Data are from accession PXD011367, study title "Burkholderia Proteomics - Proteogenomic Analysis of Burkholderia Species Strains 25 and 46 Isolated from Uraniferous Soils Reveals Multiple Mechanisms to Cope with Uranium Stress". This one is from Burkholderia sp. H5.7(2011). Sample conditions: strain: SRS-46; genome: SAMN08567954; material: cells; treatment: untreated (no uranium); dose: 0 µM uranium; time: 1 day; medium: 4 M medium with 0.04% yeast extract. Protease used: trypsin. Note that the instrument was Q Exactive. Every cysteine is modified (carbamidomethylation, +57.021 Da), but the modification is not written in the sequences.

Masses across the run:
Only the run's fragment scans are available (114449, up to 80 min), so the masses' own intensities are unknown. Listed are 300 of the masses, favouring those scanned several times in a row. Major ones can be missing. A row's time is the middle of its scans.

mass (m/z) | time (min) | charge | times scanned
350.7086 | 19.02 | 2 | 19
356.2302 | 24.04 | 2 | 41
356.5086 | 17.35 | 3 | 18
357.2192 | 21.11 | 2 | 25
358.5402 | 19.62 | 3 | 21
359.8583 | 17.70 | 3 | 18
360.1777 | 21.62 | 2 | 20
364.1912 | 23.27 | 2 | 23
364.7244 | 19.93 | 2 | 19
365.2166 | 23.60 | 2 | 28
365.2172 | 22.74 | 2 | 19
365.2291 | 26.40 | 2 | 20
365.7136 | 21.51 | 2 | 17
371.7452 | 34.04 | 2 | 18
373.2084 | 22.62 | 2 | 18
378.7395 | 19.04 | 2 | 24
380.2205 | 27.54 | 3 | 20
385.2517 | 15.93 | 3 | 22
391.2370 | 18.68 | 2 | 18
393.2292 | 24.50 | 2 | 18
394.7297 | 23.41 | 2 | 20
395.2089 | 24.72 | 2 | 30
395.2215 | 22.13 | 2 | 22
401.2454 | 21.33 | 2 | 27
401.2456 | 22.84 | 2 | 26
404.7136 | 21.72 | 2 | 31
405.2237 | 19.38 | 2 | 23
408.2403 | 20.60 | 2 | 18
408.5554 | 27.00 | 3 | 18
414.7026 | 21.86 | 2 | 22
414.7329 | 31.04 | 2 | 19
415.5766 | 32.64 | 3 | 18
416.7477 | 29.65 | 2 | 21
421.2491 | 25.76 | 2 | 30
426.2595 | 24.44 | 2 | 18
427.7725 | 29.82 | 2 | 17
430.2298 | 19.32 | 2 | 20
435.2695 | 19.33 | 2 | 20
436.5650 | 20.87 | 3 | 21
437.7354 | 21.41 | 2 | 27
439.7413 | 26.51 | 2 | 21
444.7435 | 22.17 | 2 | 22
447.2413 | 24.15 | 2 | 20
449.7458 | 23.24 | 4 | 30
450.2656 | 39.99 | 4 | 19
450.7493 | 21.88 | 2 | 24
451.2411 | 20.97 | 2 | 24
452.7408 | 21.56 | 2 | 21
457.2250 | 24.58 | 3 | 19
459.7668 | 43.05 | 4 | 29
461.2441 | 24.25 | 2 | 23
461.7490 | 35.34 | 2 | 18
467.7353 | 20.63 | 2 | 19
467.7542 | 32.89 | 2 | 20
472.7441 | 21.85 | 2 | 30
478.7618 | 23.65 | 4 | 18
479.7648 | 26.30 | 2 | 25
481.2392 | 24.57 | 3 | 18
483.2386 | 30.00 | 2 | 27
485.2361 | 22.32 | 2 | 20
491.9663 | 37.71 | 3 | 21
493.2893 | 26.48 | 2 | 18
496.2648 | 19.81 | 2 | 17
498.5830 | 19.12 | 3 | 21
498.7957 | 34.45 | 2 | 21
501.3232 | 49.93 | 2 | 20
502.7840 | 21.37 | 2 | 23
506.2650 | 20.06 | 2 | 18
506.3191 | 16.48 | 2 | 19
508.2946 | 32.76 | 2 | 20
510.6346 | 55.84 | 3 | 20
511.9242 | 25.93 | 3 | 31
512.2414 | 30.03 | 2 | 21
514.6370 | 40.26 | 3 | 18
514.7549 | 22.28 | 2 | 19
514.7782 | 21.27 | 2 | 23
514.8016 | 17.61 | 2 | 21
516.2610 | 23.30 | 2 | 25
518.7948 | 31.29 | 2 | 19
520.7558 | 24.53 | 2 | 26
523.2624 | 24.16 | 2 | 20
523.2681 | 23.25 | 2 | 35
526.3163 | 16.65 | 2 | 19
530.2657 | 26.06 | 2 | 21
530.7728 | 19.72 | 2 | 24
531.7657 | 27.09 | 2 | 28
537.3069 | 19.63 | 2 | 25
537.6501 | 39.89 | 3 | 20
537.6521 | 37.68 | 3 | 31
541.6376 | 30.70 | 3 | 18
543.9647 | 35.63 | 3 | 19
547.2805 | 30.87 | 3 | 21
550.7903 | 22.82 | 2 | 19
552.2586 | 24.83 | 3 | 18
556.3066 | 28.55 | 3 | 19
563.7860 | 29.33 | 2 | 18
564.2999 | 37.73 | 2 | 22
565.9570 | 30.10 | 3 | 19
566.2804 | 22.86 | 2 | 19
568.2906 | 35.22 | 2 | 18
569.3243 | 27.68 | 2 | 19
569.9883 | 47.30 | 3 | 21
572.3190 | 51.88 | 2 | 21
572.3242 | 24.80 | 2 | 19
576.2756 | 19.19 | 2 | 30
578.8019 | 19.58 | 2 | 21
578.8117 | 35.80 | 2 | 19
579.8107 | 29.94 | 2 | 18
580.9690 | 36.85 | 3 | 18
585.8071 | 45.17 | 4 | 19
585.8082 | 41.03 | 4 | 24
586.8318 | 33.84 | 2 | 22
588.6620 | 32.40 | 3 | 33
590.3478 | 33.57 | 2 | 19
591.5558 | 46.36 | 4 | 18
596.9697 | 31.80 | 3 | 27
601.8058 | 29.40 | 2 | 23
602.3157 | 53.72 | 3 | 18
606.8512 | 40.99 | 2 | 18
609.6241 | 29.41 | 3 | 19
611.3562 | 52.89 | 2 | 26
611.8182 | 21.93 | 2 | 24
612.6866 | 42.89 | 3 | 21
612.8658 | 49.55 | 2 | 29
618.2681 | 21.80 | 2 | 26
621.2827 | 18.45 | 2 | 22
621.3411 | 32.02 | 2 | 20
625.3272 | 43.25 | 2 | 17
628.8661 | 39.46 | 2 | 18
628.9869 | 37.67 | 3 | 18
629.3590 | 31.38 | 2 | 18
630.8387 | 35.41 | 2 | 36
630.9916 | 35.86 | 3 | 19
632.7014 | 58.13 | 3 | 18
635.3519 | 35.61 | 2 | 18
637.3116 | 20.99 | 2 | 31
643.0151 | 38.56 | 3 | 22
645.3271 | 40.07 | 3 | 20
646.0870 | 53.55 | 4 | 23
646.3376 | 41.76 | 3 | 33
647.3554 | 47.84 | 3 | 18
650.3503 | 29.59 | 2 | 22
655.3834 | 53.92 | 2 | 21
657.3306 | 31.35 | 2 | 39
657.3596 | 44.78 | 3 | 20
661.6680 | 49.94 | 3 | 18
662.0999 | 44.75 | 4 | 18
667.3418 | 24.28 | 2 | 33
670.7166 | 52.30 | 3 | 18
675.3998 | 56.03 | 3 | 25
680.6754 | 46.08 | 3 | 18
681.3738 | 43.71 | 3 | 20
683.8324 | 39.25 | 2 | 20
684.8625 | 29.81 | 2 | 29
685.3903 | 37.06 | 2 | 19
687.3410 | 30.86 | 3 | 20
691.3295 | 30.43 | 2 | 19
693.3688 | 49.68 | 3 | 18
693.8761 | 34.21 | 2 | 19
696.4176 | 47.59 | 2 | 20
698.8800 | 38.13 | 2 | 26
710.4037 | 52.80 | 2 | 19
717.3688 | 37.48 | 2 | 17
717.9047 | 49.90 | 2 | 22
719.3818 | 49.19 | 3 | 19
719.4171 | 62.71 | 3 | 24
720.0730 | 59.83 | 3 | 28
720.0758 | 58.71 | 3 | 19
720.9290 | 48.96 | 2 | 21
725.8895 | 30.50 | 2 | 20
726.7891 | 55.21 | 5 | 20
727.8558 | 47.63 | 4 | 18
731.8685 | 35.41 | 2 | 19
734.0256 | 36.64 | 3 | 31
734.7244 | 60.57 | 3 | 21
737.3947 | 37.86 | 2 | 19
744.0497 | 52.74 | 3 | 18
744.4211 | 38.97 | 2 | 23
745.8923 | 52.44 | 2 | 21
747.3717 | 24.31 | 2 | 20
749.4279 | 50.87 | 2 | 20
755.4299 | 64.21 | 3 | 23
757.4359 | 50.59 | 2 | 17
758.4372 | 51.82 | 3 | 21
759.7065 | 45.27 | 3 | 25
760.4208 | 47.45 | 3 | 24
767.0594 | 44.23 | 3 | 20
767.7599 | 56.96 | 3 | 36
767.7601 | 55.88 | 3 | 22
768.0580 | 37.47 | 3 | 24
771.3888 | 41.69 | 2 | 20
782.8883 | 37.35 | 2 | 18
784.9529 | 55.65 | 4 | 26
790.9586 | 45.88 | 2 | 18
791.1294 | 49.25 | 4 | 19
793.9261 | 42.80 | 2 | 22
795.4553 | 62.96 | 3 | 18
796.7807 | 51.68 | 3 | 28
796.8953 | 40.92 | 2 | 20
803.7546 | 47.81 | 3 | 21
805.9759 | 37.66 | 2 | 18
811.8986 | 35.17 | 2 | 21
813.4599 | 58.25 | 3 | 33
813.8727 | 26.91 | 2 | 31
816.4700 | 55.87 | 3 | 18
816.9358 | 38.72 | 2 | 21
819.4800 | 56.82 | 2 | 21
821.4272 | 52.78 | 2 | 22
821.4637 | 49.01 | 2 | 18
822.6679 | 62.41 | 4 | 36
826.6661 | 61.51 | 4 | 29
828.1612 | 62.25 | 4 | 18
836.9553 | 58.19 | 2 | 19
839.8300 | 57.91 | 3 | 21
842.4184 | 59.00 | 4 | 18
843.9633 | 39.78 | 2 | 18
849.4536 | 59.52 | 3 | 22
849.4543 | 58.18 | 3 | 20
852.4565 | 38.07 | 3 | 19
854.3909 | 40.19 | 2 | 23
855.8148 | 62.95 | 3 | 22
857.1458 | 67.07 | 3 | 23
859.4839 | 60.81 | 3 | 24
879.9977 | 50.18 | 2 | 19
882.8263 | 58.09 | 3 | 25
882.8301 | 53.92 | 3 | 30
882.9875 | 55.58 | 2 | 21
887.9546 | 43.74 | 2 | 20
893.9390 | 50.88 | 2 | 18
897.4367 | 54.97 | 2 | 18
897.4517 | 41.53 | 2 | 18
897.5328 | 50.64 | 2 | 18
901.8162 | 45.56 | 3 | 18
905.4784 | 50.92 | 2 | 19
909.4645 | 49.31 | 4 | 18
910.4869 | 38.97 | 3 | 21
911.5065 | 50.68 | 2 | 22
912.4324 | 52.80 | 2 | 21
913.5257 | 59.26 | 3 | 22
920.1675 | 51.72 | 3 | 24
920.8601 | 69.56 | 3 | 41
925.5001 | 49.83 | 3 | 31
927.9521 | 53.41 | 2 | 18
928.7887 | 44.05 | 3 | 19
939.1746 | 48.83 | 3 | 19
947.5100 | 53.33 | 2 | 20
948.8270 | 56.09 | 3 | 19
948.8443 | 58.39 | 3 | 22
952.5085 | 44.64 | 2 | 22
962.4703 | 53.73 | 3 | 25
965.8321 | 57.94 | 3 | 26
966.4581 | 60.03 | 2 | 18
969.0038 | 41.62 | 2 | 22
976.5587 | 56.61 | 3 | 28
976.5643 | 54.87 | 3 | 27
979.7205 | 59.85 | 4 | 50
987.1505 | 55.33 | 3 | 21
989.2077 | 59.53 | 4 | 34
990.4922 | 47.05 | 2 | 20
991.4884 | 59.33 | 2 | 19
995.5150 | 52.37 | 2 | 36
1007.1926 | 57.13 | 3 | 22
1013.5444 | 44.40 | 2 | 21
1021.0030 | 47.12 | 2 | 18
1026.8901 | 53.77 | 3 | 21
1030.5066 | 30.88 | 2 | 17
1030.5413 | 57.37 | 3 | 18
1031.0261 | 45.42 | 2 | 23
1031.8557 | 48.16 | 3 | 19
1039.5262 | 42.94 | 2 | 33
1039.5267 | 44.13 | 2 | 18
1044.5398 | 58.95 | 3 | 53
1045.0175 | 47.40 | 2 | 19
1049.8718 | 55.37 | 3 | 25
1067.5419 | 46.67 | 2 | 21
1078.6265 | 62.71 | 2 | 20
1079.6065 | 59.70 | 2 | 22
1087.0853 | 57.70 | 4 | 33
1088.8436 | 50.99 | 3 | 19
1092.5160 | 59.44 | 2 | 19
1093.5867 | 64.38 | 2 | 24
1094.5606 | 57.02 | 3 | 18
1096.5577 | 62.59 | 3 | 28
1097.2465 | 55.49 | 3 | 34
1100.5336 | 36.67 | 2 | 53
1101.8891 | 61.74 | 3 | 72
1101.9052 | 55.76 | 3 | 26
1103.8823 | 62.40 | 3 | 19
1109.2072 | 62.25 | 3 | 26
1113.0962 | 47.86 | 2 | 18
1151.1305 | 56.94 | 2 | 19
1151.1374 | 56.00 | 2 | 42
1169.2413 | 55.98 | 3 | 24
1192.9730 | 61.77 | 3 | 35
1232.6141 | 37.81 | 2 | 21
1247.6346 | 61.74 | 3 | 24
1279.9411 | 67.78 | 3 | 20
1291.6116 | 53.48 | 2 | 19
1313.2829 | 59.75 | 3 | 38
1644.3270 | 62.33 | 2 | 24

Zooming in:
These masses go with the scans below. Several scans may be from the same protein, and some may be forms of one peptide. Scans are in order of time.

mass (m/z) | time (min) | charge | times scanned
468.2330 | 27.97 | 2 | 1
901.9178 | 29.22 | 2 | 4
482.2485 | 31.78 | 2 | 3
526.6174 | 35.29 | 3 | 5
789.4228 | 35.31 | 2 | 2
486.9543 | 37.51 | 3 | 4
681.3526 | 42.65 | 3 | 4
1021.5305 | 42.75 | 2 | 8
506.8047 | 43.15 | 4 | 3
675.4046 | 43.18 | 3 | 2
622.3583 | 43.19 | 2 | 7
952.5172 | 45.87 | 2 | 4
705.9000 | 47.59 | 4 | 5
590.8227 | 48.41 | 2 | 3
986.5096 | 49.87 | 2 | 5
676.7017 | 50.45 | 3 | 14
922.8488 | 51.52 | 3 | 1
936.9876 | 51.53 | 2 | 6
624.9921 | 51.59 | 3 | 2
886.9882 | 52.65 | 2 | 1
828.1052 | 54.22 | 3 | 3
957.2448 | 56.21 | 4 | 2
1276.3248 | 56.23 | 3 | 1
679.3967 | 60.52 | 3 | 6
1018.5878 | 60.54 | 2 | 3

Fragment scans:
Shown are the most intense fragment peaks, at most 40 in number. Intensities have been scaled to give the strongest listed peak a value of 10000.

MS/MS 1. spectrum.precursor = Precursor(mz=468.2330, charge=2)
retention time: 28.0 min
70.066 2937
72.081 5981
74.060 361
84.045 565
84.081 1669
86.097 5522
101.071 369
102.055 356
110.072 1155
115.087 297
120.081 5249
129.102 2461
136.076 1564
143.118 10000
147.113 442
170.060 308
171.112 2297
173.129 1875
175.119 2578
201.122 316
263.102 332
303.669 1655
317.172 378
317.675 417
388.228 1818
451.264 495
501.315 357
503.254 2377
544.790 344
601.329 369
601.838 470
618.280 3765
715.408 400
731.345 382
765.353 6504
Candidate peptides:
1. VAFDDAAAR 0.99
Protein: MFS transporter (E3D37_09025, A0AAX2RVK4, Burkholderia cepacia)
Peaks accounted for: 175.119 y1+; 388.228 y4+; 503.254 y5+; 618.280 y6+; 765.353 y7+; 171.112 b2+; 143.118 a2+; 263.102 int FD; 72.081 imm. V; 120.081 imm. F

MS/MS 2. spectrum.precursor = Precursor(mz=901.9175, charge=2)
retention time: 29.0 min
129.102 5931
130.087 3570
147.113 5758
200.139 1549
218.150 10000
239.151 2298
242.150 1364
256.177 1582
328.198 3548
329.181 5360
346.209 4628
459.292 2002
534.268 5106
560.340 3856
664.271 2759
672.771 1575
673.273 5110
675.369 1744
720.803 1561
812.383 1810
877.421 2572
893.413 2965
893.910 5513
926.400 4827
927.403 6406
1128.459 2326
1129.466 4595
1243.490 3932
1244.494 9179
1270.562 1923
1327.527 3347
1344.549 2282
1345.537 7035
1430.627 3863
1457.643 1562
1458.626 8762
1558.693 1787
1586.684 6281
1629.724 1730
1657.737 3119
Candidate peptides:
1. VRYDNYDSDDTLQAK 0.99
Protein: Putrescine-binding periplasmic protein (E3D37_13980, A0AAX2RPP1, Burkholderia cepacia)
Peaks accounted for: 147.113 y1+; 218.150 y2+; 346.209 y3+; 459.292 y4+; 560.340 y5+; 675.369 y6+; 877.421 y8+; 256.177 b2+; 534.268 b4+; 926.400 b7+; 1128.459 b9+; 1243.490 b10+; 1344.549 b11+; 672.771 b11++; 129.102 y1-H2O+; 130.087 y1-NH3+; 200.139 y2-H2O+; 328.198 y3-H2O+; 329.181 y3-NH3+; 239.151 b2-NH3+; 720.803 b12-NH3++; 242.150 int LQ

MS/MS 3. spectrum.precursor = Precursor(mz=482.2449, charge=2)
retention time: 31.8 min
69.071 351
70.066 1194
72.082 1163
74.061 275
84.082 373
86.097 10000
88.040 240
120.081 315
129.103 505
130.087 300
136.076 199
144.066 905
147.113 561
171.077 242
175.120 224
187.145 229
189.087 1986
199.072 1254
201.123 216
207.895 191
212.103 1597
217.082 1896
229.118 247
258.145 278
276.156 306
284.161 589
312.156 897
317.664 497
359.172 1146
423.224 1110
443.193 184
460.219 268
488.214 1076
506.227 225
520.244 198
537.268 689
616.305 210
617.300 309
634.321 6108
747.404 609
Candidate peptides:
1. DTIPNFEK 0.99
Protein: Putrescine-binding periplasmic protein (E3D37_13980, A0AAX2RPP1, Burkholderia cepacia)
Peaks accounted for: 147.113 y1+; 276.156 y2+; 423.224 y3+; 537.268 y4+; 634.321 y5+; 317.664 y5++; 747.404 y6+; 217.082 b2+; 129.103 y1-H2O+; 130.087 y1-NH3+; 258.145 y2-H2O+; 520.244 y4-NH3+; 616.305 y5-H2O+; 617.300 y5-NH3+; 199.072 b2-H2O+; 312.156 b3-H2O+; 88.040 a1+; 189.087 a2+; 212.103 int PN; 359.172 int PNF; 488.214 int PNFE; 70.066 imm. P; 74.061 imm. T; 84.082 imm. K-NH3; 86.097 imm. L/I; 120.081 imm. F

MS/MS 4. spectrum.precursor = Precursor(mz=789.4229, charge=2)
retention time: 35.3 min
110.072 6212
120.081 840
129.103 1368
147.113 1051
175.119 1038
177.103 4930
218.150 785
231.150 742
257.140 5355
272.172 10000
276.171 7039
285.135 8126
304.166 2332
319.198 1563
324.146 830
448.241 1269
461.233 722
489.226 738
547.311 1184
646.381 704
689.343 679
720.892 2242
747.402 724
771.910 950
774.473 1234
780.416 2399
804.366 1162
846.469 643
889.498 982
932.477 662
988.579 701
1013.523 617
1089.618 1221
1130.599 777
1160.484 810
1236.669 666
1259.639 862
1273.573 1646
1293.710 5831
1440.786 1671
Candidate peptides:
1. HFGFTVDKVVETAK 0.99
Protein: Transketolase (BW685_06700, A0A1R1JGG5, Burkholderia ubonensis)
Peaks accounted for: 147.113 y1+; 218.150 y2+; 319.198 y3+; 448.241 y4+; 547.311 y5+; 646.381 y6+; 774.473 y7+; 889.498 y8+; 988.579 y9+; 1089.618 y10+; 1293.710 y12+; 1440.786 y13+; 720.892 y13++; 285.135 b2+; 489.226 b4+; 689.343 b6+; 804.366 b7+; 1130.599 b10+; 1259.639 b11+; 129.103 y1-H2O+; 324.146 b3-H2O+; 1013.523 b9-H2O+; 257.140 a2+; 461.233 a4+; 780.416 parent-H2O++; 110.072 imm. H; 120.081 imm. F

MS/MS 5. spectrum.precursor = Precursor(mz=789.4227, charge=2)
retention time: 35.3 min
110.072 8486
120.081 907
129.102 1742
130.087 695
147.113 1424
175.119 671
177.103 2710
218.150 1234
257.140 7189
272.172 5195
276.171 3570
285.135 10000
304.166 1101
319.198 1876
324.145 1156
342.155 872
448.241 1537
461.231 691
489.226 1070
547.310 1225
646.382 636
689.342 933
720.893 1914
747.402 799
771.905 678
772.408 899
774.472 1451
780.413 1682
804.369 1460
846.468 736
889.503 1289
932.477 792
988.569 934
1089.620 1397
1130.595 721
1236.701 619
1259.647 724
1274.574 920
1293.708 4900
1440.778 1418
Same precursor as scan 4 and at about the same time. Shared peaks include that scan's y6+, y7+, y8+, y9+, y10+, y12+, y13+ and y13++.
Candidate peptides:
1. HFGFTVDKVVETAK 0.99
Protein: Transketolase (BW685_06700, A0A1R1JGG5, Burkholderia ubonensis)
Peaks accounted for: 147.113 y1+; 218.150 y2+; 319.198 y3+; 448.241 y4+; 547.310 y5+; 646.382 y6+; 774.472 y7+; 889.503 y8+; 988.569 y9+; 1089.620 y10+; 1293.708 y12+; 1440.778 y13+; 720.893 y13++; 285.135 b2+; 342.155 b3+; 489.226 b4+; 689.342 b6+; 804.369 b7+; 1130.595 b10+; 1259.647 b11+; 129.102 y1-H2O+; 130.087 y1-NH3+; 324.145 b3-H2O+; 257.140 a2+; 461.231 a4+; 780.413 parent-H2O++; 110.072 imm. H; 120.081 imm. F

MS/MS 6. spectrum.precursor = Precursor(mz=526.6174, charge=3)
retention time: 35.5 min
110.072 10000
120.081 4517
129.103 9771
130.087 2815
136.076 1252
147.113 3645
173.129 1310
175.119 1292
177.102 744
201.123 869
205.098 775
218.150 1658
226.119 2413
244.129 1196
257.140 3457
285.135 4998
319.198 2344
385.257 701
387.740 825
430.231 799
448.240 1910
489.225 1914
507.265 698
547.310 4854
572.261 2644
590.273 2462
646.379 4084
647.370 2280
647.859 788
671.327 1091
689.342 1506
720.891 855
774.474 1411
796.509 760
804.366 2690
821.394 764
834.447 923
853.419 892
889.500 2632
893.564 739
Same neutral mass as scan 5, at another charge and at about the same time. The peaks in common include scan 5's y2+, y3+, y4+, y5+, y6+, y7+, y8+ and y13++.
Candidate peptides:
1. HFGFTVDKVVETAK 0.99
Protein: Transketolase (BW685_06700, A0A1R1JGG5, Burkholderia ubonensis)
Peaks accounted for: 147.113 y1+; 218.150 y2+; 319.198 y3+; 448.240 y4+; 547.310 y5+; 646.379 y6+; 774.474 y7+; 387.740 y7++; 889.500 y8+; 720.891 y13++; 285.135 b2+; 489.225 b4+; 590.273 b5+; 689.342 b6+; 804.366 b7+; 129.103 y1-H2O+; 130.087 y1-NH3+; 201.123 y2-NH3+; 430.231 y4-H2O+; 572.261 b5-H2O+; 671.327 b6-H2O+; 507.265 b9-H2O++; 257.140 a2+; 177.102 int FG-CO; 205.098 int FG; 244.129 int DK; 110.072 imm. H; 120.081 imm. F

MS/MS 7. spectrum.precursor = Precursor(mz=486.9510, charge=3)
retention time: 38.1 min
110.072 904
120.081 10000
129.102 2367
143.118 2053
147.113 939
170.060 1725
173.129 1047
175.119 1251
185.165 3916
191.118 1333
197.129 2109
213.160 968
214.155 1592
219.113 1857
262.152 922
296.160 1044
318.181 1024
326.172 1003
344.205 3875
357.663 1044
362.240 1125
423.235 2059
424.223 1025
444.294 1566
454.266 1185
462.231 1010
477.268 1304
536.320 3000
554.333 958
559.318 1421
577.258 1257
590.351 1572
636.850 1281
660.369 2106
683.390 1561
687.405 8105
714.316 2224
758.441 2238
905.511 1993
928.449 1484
Candidate peptides:
1. QIAAGIFAPLDKSK 0.99
Protein: Putrescine-binding periplasmic protein (E3D37_13980, A0AAX2RPP1, Burkholderia cepacia)
Peaks accounted for: 147.113 y1+; 362.240 y3+; 477.268 y4+; 590.351 y5+; 687.405 y6+; 344.205 y6++; 758.441 y7+; 905.511 y8+; 554.333 b6+; 129.102 y1-H2O+; 296.160 b3-NH3+; 423.235 b5-H2O+; 424.223 b5-NH3+; 536.320 b6-H2O+; 683.390 b7-H2O+; 214.155 a2+; 191.118 int FA-CO; 219.113 int FA; 318.181 int GIF; 326.172 int PLD; 454.266 int PLDK; 120.081 imm. F

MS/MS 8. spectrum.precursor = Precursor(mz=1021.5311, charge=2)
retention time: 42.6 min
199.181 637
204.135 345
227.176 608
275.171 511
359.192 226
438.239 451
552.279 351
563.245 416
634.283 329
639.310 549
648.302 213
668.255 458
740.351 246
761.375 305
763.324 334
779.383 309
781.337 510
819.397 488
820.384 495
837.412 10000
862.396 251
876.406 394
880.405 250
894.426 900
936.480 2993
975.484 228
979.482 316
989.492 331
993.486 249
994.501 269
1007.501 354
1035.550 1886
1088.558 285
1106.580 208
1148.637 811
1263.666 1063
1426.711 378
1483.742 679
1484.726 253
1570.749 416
Candidate peptides:
1. LLTGSSGYDIVVPTSNYAGK 0.99
Protein: Putrescine-binding periplasmic protein (E3D37_13980, A0AAX2RPP1, Burkholderia cepacia)
Peaks accounted for: 204.135 y2+; 275.171 y3+; 438.239 y4+; 552.279 y5+; 639.310 y6+; 740.351 y7+; 837.412 y8+; 936.480 y9+; 1035.550 y10+; 1148.637 y11+; 1263.666 y12+; 1426.711 y13+; 1483.742 y14+; 1570.749 y15+; 227.176 b2+; 779.383 b8+; 894.426 b9+; 1007.501 b10+; 1106.580 b11+; 819.397 y8-H2O+; 820.384 y8-NH3+; 761.375 b8-H2O+; 876.406 b9-H2O+; 989.492 b10-H2O+; 1088.558 b11-H2O+; 199.181 a2+; 359.192 int LTGS; 563.245 int PTSNY; 634.283 int PTSNYA

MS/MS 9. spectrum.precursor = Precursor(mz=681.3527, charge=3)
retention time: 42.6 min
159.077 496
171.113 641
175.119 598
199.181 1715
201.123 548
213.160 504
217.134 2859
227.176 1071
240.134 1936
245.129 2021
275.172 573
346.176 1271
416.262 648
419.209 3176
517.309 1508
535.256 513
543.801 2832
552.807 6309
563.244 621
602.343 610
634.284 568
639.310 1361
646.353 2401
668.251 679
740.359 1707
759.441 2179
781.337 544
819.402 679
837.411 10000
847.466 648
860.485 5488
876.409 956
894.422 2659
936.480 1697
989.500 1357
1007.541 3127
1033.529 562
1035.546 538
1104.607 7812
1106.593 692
Same neutral mass as scan 8, at another charge and at about the same time. The peaks in common include that scan's b2+, b9+, y3+, y6+, y7+, y8+, y9+ and y10+.
Candidate peptides:
1. LLTGSSGYDIVVPTSNYAGK 0.90
Protein: Putrescine-binding periplasmic protein (E3D37_13980, A0AAX2RPP1, Burkholderia cepacia)
Peaks accounted for: 275.172 y3+; 639.310 y6+; 740.359 y7+; 837.411 y8+; 419.209 y8++; 936.480 y9+; 1035.546 y10+; 227.176 b2+; 894.422 b9+; 535.256 y5-NH3+; 819.402 y8-H2O+; 876.409 b9-H2O+; 989.500 b10-H2O+; 199.181 a2+; 563.244 int PTSNY; 634.284 int PTSNYA

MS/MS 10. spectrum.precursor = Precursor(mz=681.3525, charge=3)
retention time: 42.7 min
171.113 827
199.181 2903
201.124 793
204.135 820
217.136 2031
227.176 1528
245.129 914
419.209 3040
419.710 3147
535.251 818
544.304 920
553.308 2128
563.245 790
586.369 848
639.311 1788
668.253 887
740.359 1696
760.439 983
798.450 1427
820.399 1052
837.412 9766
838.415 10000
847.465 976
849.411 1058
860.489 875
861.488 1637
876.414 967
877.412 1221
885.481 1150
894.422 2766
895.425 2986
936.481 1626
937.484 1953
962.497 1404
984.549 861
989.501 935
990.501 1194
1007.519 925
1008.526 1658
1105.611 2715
Same precursor as scan 9 and at about the same time. Shared peaks include that scan's b2+, b9+, y6+, y7+, y8+, y8++ and y9+.
Candidate peptides:
1. LLTGSSGYDIVVPTSNYAGK 0.90
Protein: Putrescine-binding periplasmic protein (E3D37_13980, A0AAX2RPP1, Burkholderia cepacia)
Peaks accounted for: 204.135 y2+; 639.311 y6+; 740.359 y7+; 837.412 y8+; 419.209 y8++; 936.481 y9+; 227.176 b2+; 894.422 b9+; 535.251 y5-NH3+; 849.411 y17-NH3++; 876.414 b9-H2O+; 989.501 b10-H2O+; 199.181 a2+; 563.245 int PTSNY; 419.710 y8++ isotope; 838.415 y8+ isotope; 895.425 b9+ isotope

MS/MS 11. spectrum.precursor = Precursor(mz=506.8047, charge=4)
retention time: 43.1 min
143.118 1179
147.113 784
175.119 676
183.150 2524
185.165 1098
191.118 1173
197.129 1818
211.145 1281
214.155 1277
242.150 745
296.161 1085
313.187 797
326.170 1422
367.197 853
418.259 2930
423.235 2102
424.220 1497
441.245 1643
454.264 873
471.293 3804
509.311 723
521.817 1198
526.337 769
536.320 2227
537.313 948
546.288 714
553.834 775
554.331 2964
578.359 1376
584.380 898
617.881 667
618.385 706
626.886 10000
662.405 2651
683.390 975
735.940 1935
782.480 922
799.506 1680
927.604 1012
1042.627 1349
Relative to scan 7, this peptide measures about 565.36 Da heavier. Recurring here: scan 7's b6+ and y1+. Shifted by that mass, divided by the ion's charge: that scan's y3+ to 927.604 (y8+ here), y4+ to 1042.627 (y9+ here), y6++ to 626.886 (y11++ here).
Candidate peptides:
1. QIAAGIFAPLDKSKLPNLK 0.99
Protein: Putrescine-binding periplasmic protein (E3D37_13980, A0AAX2RPP1, Burkholderia cepacia)
Peaks accounted for: 147.113 y1+; 471.293 y4+; 584.380 y5+; 799.506 y7+; 927.604 y8+; 1042.627 y9+; 521.817 y9++; 578.359 y10++; 626.886 y11++; 418.259 y11+++; 662.405 y12++; 735.940 y13++; 242.150 b2+; 313.187 b3+; 441.245 b5+; 554.331 b6+; 454.264 y4-NH3+; 782.480 y7-NH3+; 617.881 y11-H2O++; 296.161 b3-NH3+; 367.197 b4-NH3+; 423.235 b5-H2O+; 424.220 b5-NH3+; 536.320 b6-H2O+; 683.390 b7-H2O+; 214.155 a2+; 526.337 a6+; 183.150 int PL-CO; 211.145 int PL; 326.170 int PLD; 618.385 y11-H2O++ isotope

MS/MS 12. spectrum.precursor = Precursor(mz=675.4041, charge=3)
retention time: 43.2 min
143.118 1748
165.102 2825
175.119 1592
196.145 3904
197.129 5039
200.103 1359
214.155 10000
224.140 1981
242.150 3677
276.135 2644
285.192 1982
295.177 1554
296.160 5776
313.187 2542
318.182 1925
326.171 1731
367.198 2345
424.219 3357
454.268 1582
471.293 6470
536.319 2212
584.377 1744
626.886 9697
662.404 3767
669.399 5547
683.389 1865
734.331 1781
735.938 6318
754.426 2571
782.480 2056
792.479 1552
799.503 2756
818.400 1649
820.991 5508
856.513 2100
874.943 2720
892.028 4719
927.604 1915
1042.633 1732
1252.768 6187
Same neutral mass as scan 11, in a different charge state and at about the same time. Recurring here: scan 11's y4+, y5+, y7+, y8+, y9+, y11++, y12++ and y13++.
Candidate peptides:
1. QIAAGIFAPLDKSKLPNLK 0.99
Protein: Putrescine-binding periplasmic protein (E3D37_13980, A0AAX2RPP1, Burkholderia cepacia)
Peaks accounted for: 471.293 y4+; 584.377 y5+; 799.503 y7+; 927.604 y8+; 1042.633 y9+; 1252.768 y11+; 626.886 y11++; 662.404 y12++; 735.938 y13++; 792.479 y14++; 820.991 y15++; 856.513 y16++; 892.028 y17++; 242.150 b2+; 313.187 b3+; 454.268 y4-NH3+; 782.480 y7-NH3+; 224.140 b2-H2O+; 295.177 b3-H2O+; 296.160 b3-NH3+; 367.198 b4-NH3+; 424.219 b5-NH3+; 536.319 b6-H2O+; 683.389 b7-H2O+; 754.426 b8-H2O+; 214.155 a2+; 285.192 a3+; 669.399 parent-H2O+++; 200.103 int AAG; 318.182 int GIF; 326.171 int PLD

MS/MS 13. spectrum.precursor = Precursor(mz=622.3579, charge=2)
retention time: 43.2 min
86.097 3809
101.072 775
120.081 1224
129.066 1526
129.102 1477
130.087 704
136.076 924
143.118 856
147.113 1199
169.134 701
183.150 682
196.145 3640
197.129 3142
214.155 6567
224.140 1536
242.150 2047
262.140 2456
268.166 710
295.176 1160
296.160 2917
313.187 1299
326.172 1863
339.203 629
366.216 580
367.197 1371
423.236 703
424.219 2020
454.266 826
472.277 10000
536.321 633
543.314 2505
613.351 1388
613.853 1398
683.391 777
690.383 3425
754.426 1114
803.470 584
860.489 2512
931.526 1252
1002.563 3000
Compared with scan 7, this peptide measures about 215.13 Da lighter. The peaks in common include scan 7's y1+. Moved by the same mass: scan 7's y4+ to 262.140 (y2+ here), y6+ to 472.277 (y4+ here), y7+ to 543.314 (y5+ here), y8+ to 690.383 (y6+ here).
Candidate peptides:
1. QIAAGIFAPLDK 0.99
Protein: Putrescine-binding periplasmic protein (E3D37_13980, A0AAX2RPP1, Burkholderia cepacia)
Peaks accounted for: 147.113 y1+; 262.140 y2+; 472.277 y4+; 543.314 y5+; 690.383 y6+; 803.470 y7+; 860.489 y8+; 931.526 y9+; 1002.563 y10+; 242.150 b2+; 313.187 b3+; 129.102 y1-H2O+; 130.087 y1-NH3+; 454.266 y4-H2O+; 224.140 b2-H2O+; 295.176 b3-H2O+; 296.160 b3-NH3+; 366.216 b4-H2O+; 367.197 b4-NH3+; 423.236 b5-H2O+; 424.219 b5-NH3+; 536.321 b6-H2O+; 683.391 b7-H2O+; 754.426 b8-H2O+; 101.072 a1+; 214.155 a2+; 613.351 parent-H2O++; 129.066 int AG; 326.172 int PLD; 86.097 imm. L/I; 120.081 imm. F; 613.853 parent-H2O++ isotope

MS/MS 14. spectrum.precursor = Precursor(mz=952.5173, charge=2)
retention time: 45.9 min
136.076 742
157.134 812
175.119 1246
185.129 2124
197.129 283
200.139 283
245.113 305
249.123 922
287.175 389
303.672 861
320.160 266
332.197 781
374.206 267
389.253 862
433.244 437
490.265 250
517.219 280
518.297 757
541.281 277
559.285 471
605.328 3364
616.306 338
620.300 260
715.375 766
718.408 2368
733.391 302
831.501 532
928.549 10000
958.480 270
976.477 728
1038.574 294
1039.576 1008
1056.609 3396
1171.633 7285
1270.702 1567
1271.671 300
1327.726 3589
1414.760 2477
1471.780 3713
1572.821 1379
Candidate peptides:
1. LAFTGSGVDQPILSETIR 0.99
Protein: Cell division ATP-binding protein FtsE (DM43_2879, A0AA88Z449, Burkholderia cepacia)
Peaks accounted for: 175.119 y1+; 389.253 y3+; 518.297 y4+; 605.328 y5+; 718.408 y6+; 831.501 y7+; 928.549 y8+; 1056.609 y9+; 1171.633 y10+; 1270.702 y11+; 1327.726 y12+; 1414.760 y13+; 1471.780 y14+; 1572.821 y15+; 185.129 b2+; 332.197 b3+; 433.244 b4+; 490.265 b5+; 733.391 b8+; 976.477 b10+; 1039.576 y9-NH3+; 559.285 b6-H2O+; 616.306 b7-H2O+; 715.375 b8-H2O+; 157.134 a2+; 249.123 int FT; 320.160 int AFT

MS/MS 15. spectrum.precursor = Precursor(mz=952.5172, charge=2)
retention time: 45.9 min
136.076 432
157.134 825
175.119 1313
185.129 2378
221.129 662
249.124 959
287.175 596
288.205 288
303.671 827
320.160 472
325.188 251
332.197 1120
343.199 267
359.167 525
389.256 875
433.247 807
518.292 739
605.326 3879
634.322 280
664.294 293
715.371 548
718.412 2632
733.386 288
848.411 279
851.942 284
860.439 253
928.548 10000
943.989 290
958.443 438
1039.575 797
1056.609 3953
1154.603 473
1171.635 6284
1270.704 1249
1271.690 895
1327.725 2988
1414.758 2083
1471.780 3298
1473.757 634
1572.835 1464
The same precursor as scan 14 and at about the same time. Recurring here: scan 14's y8+, y9+, y10+, y11+, y12+, y13+, y14+ and y15+.
Candidate peptides:
1. LAFTGSGVDQPILSETIR 0.99
Protein: Cell division ATP-binding protein FtsE (DM43_2879, A0AA88Z449, Burkholderia cepacia)
Peaks accounted for: 175.119 y1+; 288.205 y2+; 389.256 y3+; 518.292 y4+; 605.326 y5+; 718.412 y6+; 928.548 y8+; 1056.609 y9+; 1171.635 y10+; 1270.704 y11+; 1327.725 y12+; 1414.758 y13+; 1471.780 y14+; 1572.835 y15+; 185.129 b2+; 332.197 b3+; 433.247 b4+; 634.322 b7+; 733.386 b8+; 848.411 b9+; 1039.575 y9-NH3+; 1154.603 y10-NH3+; 851.942 y16-NH3++; 157.134 a2+; 221.129 int FT-CO; 249.124 int FT; 320.160 int AFT

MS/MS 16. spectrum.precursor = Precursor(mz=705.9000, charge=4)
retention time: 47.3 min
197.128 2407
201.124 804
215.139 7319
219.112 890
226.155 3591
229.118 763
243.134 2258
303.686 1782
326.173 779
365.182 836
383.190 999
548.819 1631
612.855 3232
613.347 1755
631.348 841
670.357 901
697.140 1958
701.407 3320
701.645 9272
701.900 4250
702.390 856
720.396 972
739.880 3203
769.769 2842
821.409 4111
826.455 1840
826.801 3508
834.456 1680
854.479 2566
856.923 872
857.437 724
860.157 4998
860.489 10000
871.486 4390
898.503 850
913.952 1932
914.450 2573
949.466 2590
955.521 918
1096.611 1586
Candidate peptides: no reliable match

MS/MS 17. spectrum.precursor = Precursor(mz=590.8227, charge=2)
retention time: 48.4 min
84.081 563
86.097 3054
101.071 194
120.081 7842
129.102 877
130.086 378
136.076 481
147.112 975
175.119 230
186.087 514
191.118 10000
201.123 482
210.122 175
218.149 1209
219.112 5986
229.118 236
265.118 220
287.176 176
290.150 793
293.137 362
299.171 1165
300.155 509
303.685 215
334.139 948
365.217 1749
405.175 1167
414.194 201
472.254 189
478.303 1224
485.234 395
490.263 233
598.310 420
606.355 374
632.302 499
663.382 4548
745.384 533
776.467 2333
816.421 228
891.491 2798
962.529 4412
Candidate peptides:
1. AFADIGQLFAK 0.99
Protein: Glyoxalase (BGV66_07545, A0ABD6Q6V5, Burkholderia ubonensis)
Peaks accounted for: 147.112 y1+; 218.149 y2+; 365.217 y3+; 478.303 y4+; 606.355 y5+; 303.685 y5++; 663.382 y6+; 776.467 y7+; 891.491 y8+; 962.529 y9+; 219.112 b2+; 290.150 b3+; 405.175 b4+; 816.421 b8+; 129.102 y1-H2O+; 130.086 y1-NH3+; 201.123 y2-NH3+; 191.118 a2+; 186.087 int GQ; 229.118 int DI; 299.171 int IGQ; 300.155 int ADI; 334.139 int FAD; 84.081 imm. K-NH3; 86.097 imm. L/I; 101.071 imm. Q; 120.081 imm. F

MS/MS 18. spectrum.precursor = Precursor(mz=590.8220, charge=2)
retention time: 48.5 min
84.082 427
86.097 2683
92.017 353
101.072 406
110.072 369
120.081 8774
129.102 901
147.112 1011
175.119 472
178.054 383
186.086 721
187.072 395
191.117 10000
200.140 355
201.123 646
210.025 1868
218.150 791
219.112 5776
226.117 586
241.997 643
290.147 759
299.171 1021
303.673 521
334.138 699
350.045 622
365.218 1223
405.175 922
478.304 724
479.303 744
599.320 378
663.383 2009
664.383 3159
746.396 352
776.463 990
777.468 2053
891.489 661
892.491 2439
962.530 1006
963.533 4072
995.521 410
Same precursor as scan 17 and at about the same time. Recurring here: scan 17's y1+, y2+, y3+, y4+, y6+, y7+, y8+ and y9+.
Candidate peptides:
1. AFADIGQLFAK 0.99
Protein: Glyoxalase (BGV66_07545, A0ABD6Q6V5, Burkholderia ubonensis)
Peaks accounted for: 147.112 y1+; 218.150 y2+; 365.218 y3+; 478.304 y4+; 663.383 y6+; 776.463 y7+; 891.489 y8+; 962.530 y9+; 219.112 b2+; 290.147 b3+; 405.175 b4+; 129.102 y1-H2O+; 200.140 y2-H2O+; 201.123 y2-NH3+; 191.117 a2+; 186.086 int GQ; 187.072 int AD; 299.171 int IGQ; 334.138 int FAD; 84.082 imm. K-NH3; 86.097 imm. L/I; 101.072 imm. Q; 120.081 imm. F

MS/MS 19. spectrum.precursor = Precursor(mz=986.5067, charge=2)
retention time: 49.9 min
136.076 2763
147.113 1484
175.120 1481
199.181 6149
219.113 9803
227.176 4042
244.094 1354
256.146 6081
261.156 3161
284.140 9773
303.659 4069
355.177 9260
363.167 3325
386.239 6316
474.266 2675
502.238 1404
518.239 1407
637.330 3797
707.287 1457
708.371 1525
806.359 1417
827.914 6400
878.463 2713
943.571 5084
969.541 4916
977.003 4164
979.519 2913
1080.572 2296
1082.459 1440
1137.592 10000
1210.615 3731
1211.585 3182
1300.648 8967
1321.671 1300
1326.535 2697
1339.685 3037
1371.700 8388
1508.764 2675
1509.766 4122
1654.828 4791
Candidate peptides:
1. FAVPWAYGTTGLAYNVNK 0.99
Protein: a variant or close relative of Putrescine-binding periplasmic protein (E3D37_13980, A0AAX2RPP1, Burkholderia cepacia)
Peaks accounted for: 147.113 y1+; 261.156 y2+; 474.266 y4+; 637.330 y5+; 708.371 y6+; 878.463 y8+; 979.519 y9+; 1080.572 y10+; 1137.592 y11+; 1300.648 y12+; 1371.700 y13+; 1654.828 y15+; 827.914 y15++; 219.113 b2+; 256.146 int PW-CO; 284.140 int PW; 355.177 int PWA; 518.239 int PWAY; 136.076 imm. Y

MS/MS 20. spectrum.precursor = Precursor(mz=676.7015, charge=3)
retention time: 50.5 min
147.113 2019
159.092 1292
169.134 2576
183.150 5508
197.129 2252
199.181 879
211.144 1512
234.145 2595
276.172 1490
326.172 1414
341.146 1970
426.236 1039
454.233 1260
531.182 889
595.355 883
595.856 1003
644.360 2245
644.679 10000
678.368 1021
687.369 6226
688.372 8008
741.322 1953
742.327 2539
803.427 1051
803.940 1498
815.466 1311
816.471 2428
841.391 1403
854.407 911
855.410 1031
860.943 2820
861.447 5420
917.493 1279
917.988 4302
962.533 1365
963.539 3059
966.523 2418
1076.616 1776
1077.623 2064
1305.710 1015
Candidate peptides:
1. VPLDNWDILFKPENISK 0.45
2. VPLDNWDILFKPENLSK 0.45
Protein: Putrescine-binding periplasmic protein (E3D37_13980, A0AAX2RPP1, Burkholderia cepacia)
Peaks accounted for under the best match: 147.113 y1+; 234.145 y2+; 687.369 y6+; 815.466 y7+; 962.533 y8+; 197.129 b2+; 169.134 a2+; 326.172 int PLD; 341.146 int PEN; 454.233 int PENI; 531.182 int DNWD; 741.322 int PLDNWD; 159.092 imm. W

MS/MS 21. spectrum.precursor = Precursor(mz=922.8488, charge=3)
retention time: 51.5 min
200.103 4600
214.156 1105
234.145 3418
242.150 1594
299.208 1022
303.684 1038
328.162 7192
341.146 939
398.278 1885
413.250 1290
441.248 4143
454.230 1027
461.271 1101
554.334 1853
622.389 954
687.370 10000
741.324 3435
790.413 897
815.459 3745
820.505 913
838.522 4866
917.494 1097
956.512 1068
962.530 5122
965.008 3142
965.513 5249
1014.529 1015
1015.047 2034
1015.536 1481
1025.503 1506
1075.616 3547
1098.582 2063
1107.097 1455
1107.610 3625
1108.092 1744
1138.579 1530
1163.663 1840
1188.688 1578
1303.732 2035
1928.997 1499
Candidate peptides:
1. AQQILGKVPLDNWDILFKPENISK 0.70
2. AQQILGKVPLDNWDILFKPENLSK 0.30
Protein: a variant or close relative of Putrescine-binding periplasmic protein (E3D37_13980, A0AAX2RPP1, Burkholderia cepacia)
Peaks accounted for under the best match: 234.145 y2+; 461.271 y4+; 687.370 y6+; 815.459 y7+; 962.530 y8+; 1075.616 y9+; 1188.688 y10+; 1303.732 y11+; 1928.997 y16+; 965.008 y16++; 1014.529 y17++; 1107.097 y19++; 200.103 b2+; 328.162 b3+; 441.248 b4+; 554.334 b5+; 838.522 b8+; 1163.663 b11+; 956.512 y16-NH3++; 1098.582 y19-NH3++; 820.505 b8-H2O+; 413.250 a4+; 214.156 int QI-CO; 242.150 int QI; 299.208 int LGK; 341.146 int PEN; 398.278 int LGKV; 454.230 int PENI; 741.324 int PLDNWD; 965.513 y16++ isotope

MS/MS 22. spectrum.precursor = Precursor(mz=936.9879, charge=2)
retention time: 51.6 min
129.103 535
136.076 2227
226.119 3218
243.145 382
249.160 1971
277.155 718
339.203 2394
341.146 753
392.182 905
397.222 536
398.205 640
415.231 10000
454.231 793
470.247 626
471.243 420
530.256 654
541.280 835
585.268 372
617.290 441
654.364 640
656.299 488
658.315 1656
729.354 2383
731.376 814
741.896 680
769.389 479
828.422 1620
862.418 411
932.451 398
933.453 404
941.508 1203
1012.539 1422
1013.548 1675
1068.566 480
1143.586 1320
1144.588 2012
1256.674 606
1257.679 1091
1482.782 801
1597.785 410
Candidate peptides:
1. YLDPQLMALVAGADPGNK 0.99
Protein: Putrescine-binding periplasmic protein (E3D37_13980, A0AAX2RPP1, Burkholderia cepacia)
Peaks accounted for: 415.231 y4+; 530.256 y5+; 658.315 y7+; 729.354 y8+; 828.422 y9+; 941.508 y10+; 1012.539 y11+; 1143.586 y12+; 1256.674 y13+; 277.155 b2+; 392.182 b3+; 617.290 b5+; 932.451 b8+; 129.103 y1-H2O+; 243.145 y2-H2O+; 397.222 y4-H2O+; 398.205 y4-NH3+; 249.160 a2+; 226.119 int PQ; 339.203 int PQL; 341.146 int DPQ; 454.231 int LDPQ; 470.247 int PQLM; 541.280 int PQLMA; 654.364 int PQLMAL; 136.076 imm. Y; 933.453 b8+ isotope; 1013.548 y11+ isotope

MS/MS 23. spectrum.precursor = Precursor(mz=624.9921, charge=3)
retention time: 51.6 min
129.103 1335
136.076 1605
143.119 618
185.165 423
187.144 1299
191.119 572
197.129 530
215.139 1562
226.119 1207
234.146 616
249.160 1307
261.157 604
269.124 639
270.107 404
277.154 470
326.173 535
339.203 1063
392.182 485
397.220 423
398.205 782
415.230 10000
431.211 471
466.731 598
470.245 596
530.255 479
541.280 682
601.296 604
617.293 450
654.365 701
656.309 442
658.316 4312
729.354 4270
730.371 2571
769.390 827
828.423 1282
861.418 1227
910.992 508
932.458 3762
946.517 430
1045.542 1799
Same neutral mass as scan 22, in a different charge state and at about the same time. Recurring here: that scan's b3+, b5+, b8+, y4+, y5+, y7+, y8+ and y9+.
Candidate peptides:
1. YLDPQLMALVAGADPGNK 0.99
Protein: Putrescine-binding periplasmic protein (E3D37_13980, A0AAX2RPP1, Burkholderia cepacia)
Peaks accounted for: 261.157 y2+; 415.230 y4+; 530.255 y5+; 601.296 y6+; 658.316 y7+; 729.354 y8+; 828.423 y9+; 277.154 b2+; 392.182 b3+; 617.293 b5+; 730.371 b6+; 861.418 b7+; 932.458 b8+; 1045.542 b9+; 129.103 y1-H2O+; 397.220 y4-H2O+; 398.205 y4-NH3+; 249.160 a2+; 226.119 int PQ; 269.124 int PGN; 270.107 int DPG; 326.173 int LDP; 339.203 int PQL; 470.245 int PQLM; 541.280 int PQLMA; 654.365 int PQLMAL; 136.076 imm. Y

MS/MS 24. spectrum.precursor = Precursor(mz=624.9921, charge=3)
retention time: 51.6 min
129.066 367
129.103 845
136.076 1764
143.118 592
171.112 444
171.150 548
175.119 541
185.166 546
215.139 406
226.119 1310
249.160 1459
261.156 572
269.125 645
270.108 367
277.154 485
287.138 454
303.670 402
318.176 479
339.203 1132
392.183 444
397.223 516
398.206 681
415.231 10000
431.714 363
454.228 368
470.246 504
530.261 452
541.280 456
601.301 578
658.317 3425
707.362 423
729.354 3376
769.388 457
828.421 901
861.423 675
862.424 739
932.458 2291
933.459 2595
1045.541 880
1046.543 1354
The same precursor as scan 23 and at about the same time. The peaks in common include that scan's b9+, y2+, y4+, y5+, y6+, y7+, y8+ and y9+.
Candidate peptides:
1. YLDPQLMALVAGADPGNK 0.99
Protein: Putrescine-binding periplasmic protein (E3D37_13980, A0AAX2RPP1, Burkholderia cepacia)
Peaks accounted for: 261.156 y2+; 318.176 y3+; 415.231 y4+; 530.261 y5+; 601.301 y6+; 658.317 y7+; 729.354 y8+; 828.421 y9+; 277.154 b2+; 392.183 b3+; 861.423 b7+; 932.458 b8+; 1045.541 b9+; 129.103 y1-H2O+; 397.223 y4-H2O+; 398.206 y4-NH3+; 249.160 a2+; 129.066 int AG; 143.118 int VA-CO; 171.112 int VA; 226.119 int PQ; 269.125 int PGN; 270.108 int DPG; 339.203 int PQL; 454.228 int LDPQ; 470.246 int PQLM; 541.280 int PQLMA; 136.076 imm. Y; 862.424 b7+ isotope; 933.459 b8+ isotope

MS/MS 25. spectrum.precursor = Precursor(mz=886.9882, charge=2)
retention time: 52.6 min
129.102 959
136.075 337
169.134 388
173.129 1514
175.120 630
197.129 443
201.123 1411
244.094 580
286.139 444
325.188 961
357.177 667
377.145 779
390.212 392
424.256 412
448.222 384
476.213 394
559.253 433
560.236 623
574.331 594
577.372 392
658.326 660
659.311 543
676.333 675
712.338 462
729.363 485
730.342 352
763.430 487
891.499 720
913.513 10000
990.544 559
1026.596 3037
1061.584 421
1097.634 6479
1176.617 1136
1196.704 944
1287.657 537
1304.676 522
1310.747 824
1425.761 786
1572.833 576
Candidate peptides:
1. TVFDNVALPLELAGASR 0.99
Protein: Cell division ATP-binding protein FtsE (DM43_2879, A0AA88Z449, Burkholderia cepacia)
Peaks accounted for: 175.120 y1+; 390.212 y4+; 574.331 y6+; 913.513 y9+; 1026.596 y10+; 1097.634 y11+; 1196.704 y12+; 1310.747 y13+; 1425.761 y14+; 1572.833 y15+; 201.123 b2+; 676.333 b6+; 559.253 b5-H2O+; 560.236 b5-NH3+; 658.326 b6-H2O+; 659.311 b6-NH3+; 729.363 b7-H2O+; 730.342 b7-NH3+; 173.129 a2+; 377.145 int FDN; 476.213 int VFDN
Probable co-eluting peptide: LDGALQDAVQADIGFLK (2+, m/z 887.48): 286.139 b3+; 357.177 b4+; 577.372 y5+; 891.499 y8+

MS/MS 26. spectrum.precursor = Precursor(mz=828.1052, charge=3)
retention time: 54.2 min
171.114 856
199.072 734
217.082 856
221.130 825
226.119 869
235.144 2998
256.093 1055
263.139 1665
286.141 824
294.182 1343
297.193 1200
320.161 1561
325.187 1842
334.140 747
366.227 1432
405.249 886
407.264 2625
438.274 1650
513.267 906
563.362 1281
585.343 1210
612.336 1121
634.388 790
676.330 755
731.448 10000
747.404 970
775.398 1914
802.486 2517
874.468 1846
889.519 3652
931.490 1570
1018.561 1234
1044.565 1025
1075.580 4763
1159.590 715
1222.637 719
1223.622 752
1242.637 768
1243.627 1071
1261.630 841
Candidate peptides:
1. YVGLEGGVVGIDTFGESAPAGVLFK 0.99
Protein: Transketolase (BW685_06700, A0A1R1JGG5, Burkholderia ubonensis)
Peaks accounted for: 294.182 y2+; 407.264 y3+; 563.362 y5+; 634.388 y6+; 731.448 y7+; 366.227 y7++; 802.486 y8+; 889.519 y9+; 1018.561 y10+; 1075.580 y11+; 1222.637 y12+; 263.139 b2+; 320.161 b3+; 676.330 b7+; 775.398 b8+; 874.468 b9+; 931.490 b10+; 1044.565 b11+; 1159.590 b12+; 1242.637 b13-H2O+; 235.144 a2+; 747.404 a8+; 171.114 int GL; 199.072 int DT-H2O; 217.082 int DT; 226.119 int PAG; 286.141 int GID; 325.187 int PAGV; 334.140 int FGE; 438.274 int PAGVL; 585.343 int PAGVLF

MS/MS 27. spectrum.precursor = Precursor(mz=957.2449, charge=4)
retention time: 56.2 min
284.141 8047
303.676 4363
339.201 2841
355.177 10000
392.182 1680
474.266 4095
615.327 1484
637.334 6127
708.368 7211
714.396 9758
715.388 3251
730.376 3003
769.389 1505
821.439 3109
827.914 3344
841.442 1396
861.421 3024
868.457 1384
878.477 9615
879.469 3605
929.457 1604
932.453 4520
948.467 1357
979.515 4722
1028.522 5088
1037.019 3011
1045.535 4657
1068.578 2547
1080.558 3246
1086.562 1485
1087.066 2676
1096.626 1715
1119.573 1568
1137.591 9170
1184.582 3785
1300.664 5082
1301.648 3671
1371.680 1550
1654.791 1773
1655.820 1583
Against scan 19, this peptide measures about 1853.95 Da heavier. Shared peaks include scan 19's y6+, y8+, y9+, y10+, y11+, y12+, y13+ and y15++.
Candidate peptides:
1. YLDPQLMALVAGADPGNKFAVPWAYGTTGLAYNVNK 0.90
Protein: a variant or close relative of Putrescine-binding periplasmic protein (E3D37_13980, A0AAX2RPP1, Burkholderia cepacia)
Peaks accounted for: 474.266 y4+; 637.334 y5+; 708.368 y6+; 821.439 y7+; 878.477 y8+; 979.515 y9+; 1080.558 y10+; 1137.591 y11+; 1300.664 y12+; 1371.680 y13+; 1654.791 y15+; 827.914 y15++; 392.182 b3+; 730.376 b6+; 861.421 b7+; 932.453 b8+; 1045.535 b9+; 1037.019 b20++; 1086.562 b21++; 1119.573 y11-H2O+; 868.457 y16-H2O++; 1028.522 b9-NH3+; 284.141 int PW; 339.201 int PQL; 355.177 int PWA; 615.327 int PGNKFA; 1087.066 b21++ isotope

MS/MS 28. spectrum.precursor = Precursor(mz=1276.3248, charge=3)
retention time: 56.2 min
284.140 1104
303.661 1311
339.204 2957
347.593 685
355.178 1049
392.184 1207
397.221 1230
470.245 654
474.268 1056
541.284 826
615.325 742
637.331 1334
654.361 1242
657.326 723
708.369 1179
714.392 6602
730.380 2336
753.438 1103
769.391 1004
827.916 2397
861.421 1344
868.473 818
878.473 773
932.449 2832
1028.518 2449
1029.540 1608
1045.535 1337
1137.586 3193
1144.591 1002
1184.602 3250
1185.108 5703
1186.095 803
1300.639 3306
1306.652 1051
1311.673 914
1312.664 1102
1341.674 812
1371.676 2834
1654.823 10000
Candidate peptides:
1. YLDPQLMALVAGADPGNKFAVPWAYGTTGLAYNVNK selected as M+1 0.80
2. YLDPQLMALVAGADPGN(+0.98)KFAVPWAYGTTGLAYNVNK 0.05
Protein: a variant or close relative of Putrescine-binding periplasmic protein (E3D37_13980, A0AAX2RPP1, Burkholderia cepacia)
Peaks accounted for under the best match: 474.268 y4+; 637.331 y5+; 708.369 y6+; 878.473 y8+; 1137.586 y11+; 1300.639 y12+; 1371.676 y13+; 1654.823 y15+; 827.916 y15++; 1184.602 y22++; 1341.674 y26++; 392.184 b3+; 730.380 b6+; 861.421 b7+; 932.449 b8+; 1045.535 b9+; 1144.591 b10+; 1028.518 b9-NH3+; 284.140 int PW; 339.204 int PQL; 355.178 int PWA; 397.221 int PGNK; 470.245 int PQLM; 541.284 int PQLMA; 615.325 int PGNKFA; 654.361 int PQLMAL; 1185.108 y22++ isotope

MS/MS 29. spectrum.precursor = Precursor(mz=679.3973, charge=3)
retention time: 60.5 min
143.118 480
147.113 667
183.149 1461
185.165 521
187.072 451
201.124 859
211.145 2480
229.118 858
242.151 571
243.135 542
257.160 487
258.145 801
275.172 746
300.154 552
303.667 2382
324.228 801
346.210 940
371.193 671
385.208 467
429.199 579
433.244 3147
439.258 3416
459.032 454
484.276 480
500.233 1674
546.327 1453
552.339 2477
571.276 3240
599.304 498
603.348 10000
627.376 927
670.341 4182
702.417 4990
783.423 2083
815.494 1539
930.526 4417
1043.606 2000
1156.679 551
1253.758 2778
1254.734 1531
Candidate peptides:
1. ADIEAAVLPLLDLVGLSAQK 0.99
Protein: Cell division ATP-binding protein FtsE (DM43_2879, A0AA88Z449, Burkholderia cepacia)
Peaks accounted for: 147.113 y1+; 275.172 y2+; 346.210 y3+; 433.244 y4+; 546.327 y5+; 603.348 y6+; 702.417 y7+; 815.494 y8+; 930.526 y9+; 1043.606 y10+; 1156.679 y11+; 1253.758 y12+; 627.376 y12++; 187.072 b2+; 300.154 b3+; 429.199 b4+; 500.233 b5+; 571.276 b6+; 670.341 b7+; 783.423 b8+; 257.160 y2-H2O+; 258.145 y2-NH3+; 183.149 int LP-CO; 201.124 int LS; 211.145 int LP; 229.118 int DI; 242.151 int AAV; 243.135 int IE; 324.228 int LPL; 371.193 int EAAV; 385.208 int IEAA; 439.258 int PLLD; 552.339 int PLLDL

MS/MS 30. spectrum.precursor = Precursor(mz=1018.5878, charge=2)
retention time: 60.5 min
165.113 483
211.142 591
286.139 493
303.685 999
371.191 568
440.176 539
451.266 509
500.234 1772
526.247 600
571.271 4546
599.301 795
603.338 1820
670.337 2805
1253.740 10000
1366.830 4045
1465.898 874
The same neutral mass as scan 29, in a different charge state and at about the same time. The peaks in common include scan 29's b5+, b6+, b7+, y6+ and y12+.
Candidate peptides:
1. ADIEAAVLPLLDLVGLSAQK 0.90
Protein: Cell division ATP-binding protein FtsE (DM43_2879, A0AA88Z449, Burkholderia cepacia)
Peaks accounted for: 603.338 y6+; 1253.740 y12+; 1366.830 y13+; 1465.898 y14+; 500.234 b5+; 571.271 b6+; 670.337 b7+; 211.142 int LP; 371.191 int EAAV

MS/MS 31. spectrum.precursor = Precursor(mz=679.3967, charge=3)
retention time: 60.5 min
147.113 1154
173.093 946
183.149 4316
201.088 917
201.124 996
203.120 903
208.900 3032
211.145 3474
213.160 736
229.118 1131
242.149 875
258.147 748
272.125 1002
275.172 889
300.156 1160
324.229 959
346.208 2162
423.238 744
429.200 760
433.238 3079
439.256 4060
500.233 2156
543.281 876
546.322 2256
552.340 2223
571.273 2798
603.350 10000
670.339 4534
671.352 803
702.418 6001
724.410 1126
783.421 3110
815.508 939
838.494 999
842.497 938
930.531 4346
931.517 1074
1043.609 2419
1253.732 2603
The same precursor as scan 29 and at about the same time. Recurring here: that scan's y4+, y5+, y6+, y7+, y8+, y9+, y10+ and y12+.
Candidate peptides:
1. ADIEAAVLPLLDLVGLSAQK 0.99
Protein: Cell division ATP-binding protein FtsE (DM43_2879, A0AA88Z449, Burkholderia cepacia)
Peaks accounted for: 147.113 y1+; 275.172 y2+; 346.208 y3+; 433.238 y4+; 546.322 y5+; 603.350 y6+; 702.418 y7+; 815.508 y8+; 930.531 y9+; 1043.609 y10+; 1253.732 y12+; 300.156 b3+; 429.200 b4+; 500.233 b5+; 571.273 b6+; 670.339 b7+; 783.421 b8+; 258.147 y2-NH3+; 543.281 a6+; 173.093 int EA-CO; 183.149 int LP-CO; 201.088 int EA; 201.124 int LS; 211.145 int LP; 213.160 int VL; 229.118 int DI; 242.149 int AAV; 272.125 int EAA; 324.229 int LPL; 439.256 int PLLD; 552.340 int PLLDL

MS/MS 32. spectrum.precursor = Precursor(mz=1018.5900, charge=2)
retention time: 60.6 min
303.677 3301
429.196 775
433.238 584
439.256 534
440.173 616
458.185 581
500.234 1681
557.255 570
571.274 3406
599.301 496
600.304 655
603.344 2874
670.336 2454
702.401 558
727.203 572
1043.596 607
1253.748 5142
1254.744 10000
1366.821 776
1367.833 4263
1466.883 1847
The same neutral mass as scan 31, at another charge and at about the same time. Recurring here: scan 31's b5+, b6+, b7+, y4+, y6+, y7+, y10+ and y12+.
Candidate peptides:
1. ADIEAAVLPLLDLVGLSAQK 0.90
Protein: Cell division ATP-binding protein FtsE (DM43_2879, A0AA88Z449, Burkholderia cepacia)
Peaks accounted for: 433.238 y4+; 603.344 y6+; 702.401 y7+; 1043.596 y10+; 1253.748 y12+; 1366.821 y13+; 429.196 b4+; 500.234 b5+; 571.274 b6+; 670.336 b7+; 439.256 int PLLD

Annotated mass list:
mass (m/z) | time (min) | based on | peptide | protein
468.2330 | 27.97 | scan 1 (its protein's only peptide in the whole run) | VAFDDAAAR | MFS transporter (A0AAX2RVK4) (rests on one peptide)
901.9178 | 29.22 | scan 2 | VRYDNYDSDDTLQAK | Putrescine-binding periplasmic protein (A0AAX2RPP1)
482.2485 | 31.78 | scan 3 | DTIPNFEK | Putrescine-binding periplasmic protein (A0AAX2RPP1)
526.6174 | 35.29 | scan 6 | HFGFTVDKVVETAK | Transketolase (A0A1R1JGG5)
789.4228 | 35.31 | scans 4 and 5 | HFGFTVDKVVETAK | Transketolase (A0A1R1JGG5)
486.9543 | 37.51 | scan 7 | QIAAGIFAPLDKSK | Putrescine-binding periplasmic protein (A0AAX2RPP1)
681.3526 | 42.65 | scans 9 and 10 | LLTGSSGYDIVVPTSNYAGK | Putrescine-binding periplasmic protein (A0AAX2RPP1)
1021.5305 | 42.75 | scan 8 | LLTGSSGYDIVVPTSNYAGK | Putrescine-binding periplasmic protein (A0AAX2RPP1)
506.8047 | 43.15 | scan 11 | QIAAGIFAPLDKSKLPNLK | Putrescine-binding periplasmic protein (A0AAX2RPP1)
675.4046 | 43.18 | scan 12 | QIAAGIFAPLDKSKLPNLK | Putrescine-binding periplasmic protein (A0AAX2RPP1)
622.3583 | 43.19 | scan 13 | QIAAGIFAPLDK | Putrescine-binding periplasmic protein (A0AAX2RPP1)
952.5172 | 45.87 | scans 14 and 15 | LAFTGSGVDQPILSETIR | Cell division ATP-binding protein FtsE (A0AA88Z449)
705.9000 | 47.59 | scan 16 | not assigned | -
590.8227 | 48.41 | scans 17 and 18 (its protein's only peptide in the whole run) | AFADIGQLFAK | Glyoxalase (A0ABD6Q6V5) (rests on one peptide)
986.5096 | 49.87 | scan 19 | FAVPWAYGTTGLAYNVNK | a variant or close relative of Putrescine-binding periplasmic protein (A0AAX2RPP1)
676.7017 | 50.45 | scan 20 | VPLDNWDILFKPENISK (I or L uncertain) | Putrescine-binding periplasmic protein (A0AAX2RPP1)
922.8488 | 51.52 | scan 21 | AQQILGKVPLDNWDILFKPENISK (I or L uncertain) | a variant or close relative of Putrescine-binding periplasmic protein (A0AAX2RPP1)
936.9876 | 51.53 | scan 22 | YLDPQLMALVAGADPGNK | Putrescine-binding periplasmic protein (A0AAX2RPP1)
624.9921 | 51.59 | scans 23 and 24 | YLDPQLMALVAGADPGNK | Putrescine-binding periplasmic protein (A0AAX2RPP1)
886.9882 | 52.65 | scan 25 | TVFDNVALPLELAGASR | Cell division ATP-binding protein FtsE (A0AA88Z449)
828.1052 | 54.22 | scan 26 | YVGLEGGVVGIDTFGESAPAGVLFK | Transketolase (A0A1R1JGG5)
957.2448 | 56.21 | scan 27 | YLDPQLMALVAGADPGNKFAVPWAYGTTGLAYNVNK | a variant or close relative of Putrescine-binding periplasmic protein (A0AAX2RPP1)
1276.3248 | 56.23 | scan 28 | YLDPQLMALVAGADPGNKFAVPWAYGTTGLAYNVNK selected as M+1 (uncertain) | a variant or close relative of Putrescine-binding periplasmic protein (A0AAX2RPP1)
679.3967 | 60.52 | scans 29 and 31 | ADIEAAVLPLLDLVGLSAQK | Cell division ATP-binding protein FtsE (A0AA88Z449)
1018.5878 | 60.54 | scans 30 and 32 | ADIEAAVLPLLDLVGLSAQK | Cell division ATP-binding protein FtsE (A0AA88Z449)

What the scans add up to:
- Scans 2, 3, 7, 8, 9, 10, 11, 12, 13, 19, 20, 21, 22, 23, 24, 27 and 28: 11 peptides of Putrescine-binding periplasmic protein (E3D37_13980, A0AAX2RPP1, Burkholderia cepacia) or of its close relatives.
- Scans 4, 5, 6 and 26: 2 peptides of Transketolase (BW685_06700, A0A1R1JGG5, Burkholderia ubonensis). These scans cover residues 648-686 of its 690 residues.
- Scans 14, 15, 25, 29, 30, 31 and 32: 3 peptides of Cell division ATP-binding protein FtsE (DM43_2879, A0AA88Z449, Burkholderia cepacia). These scans cover residues 98-134 and 271-288 of its 344 residues.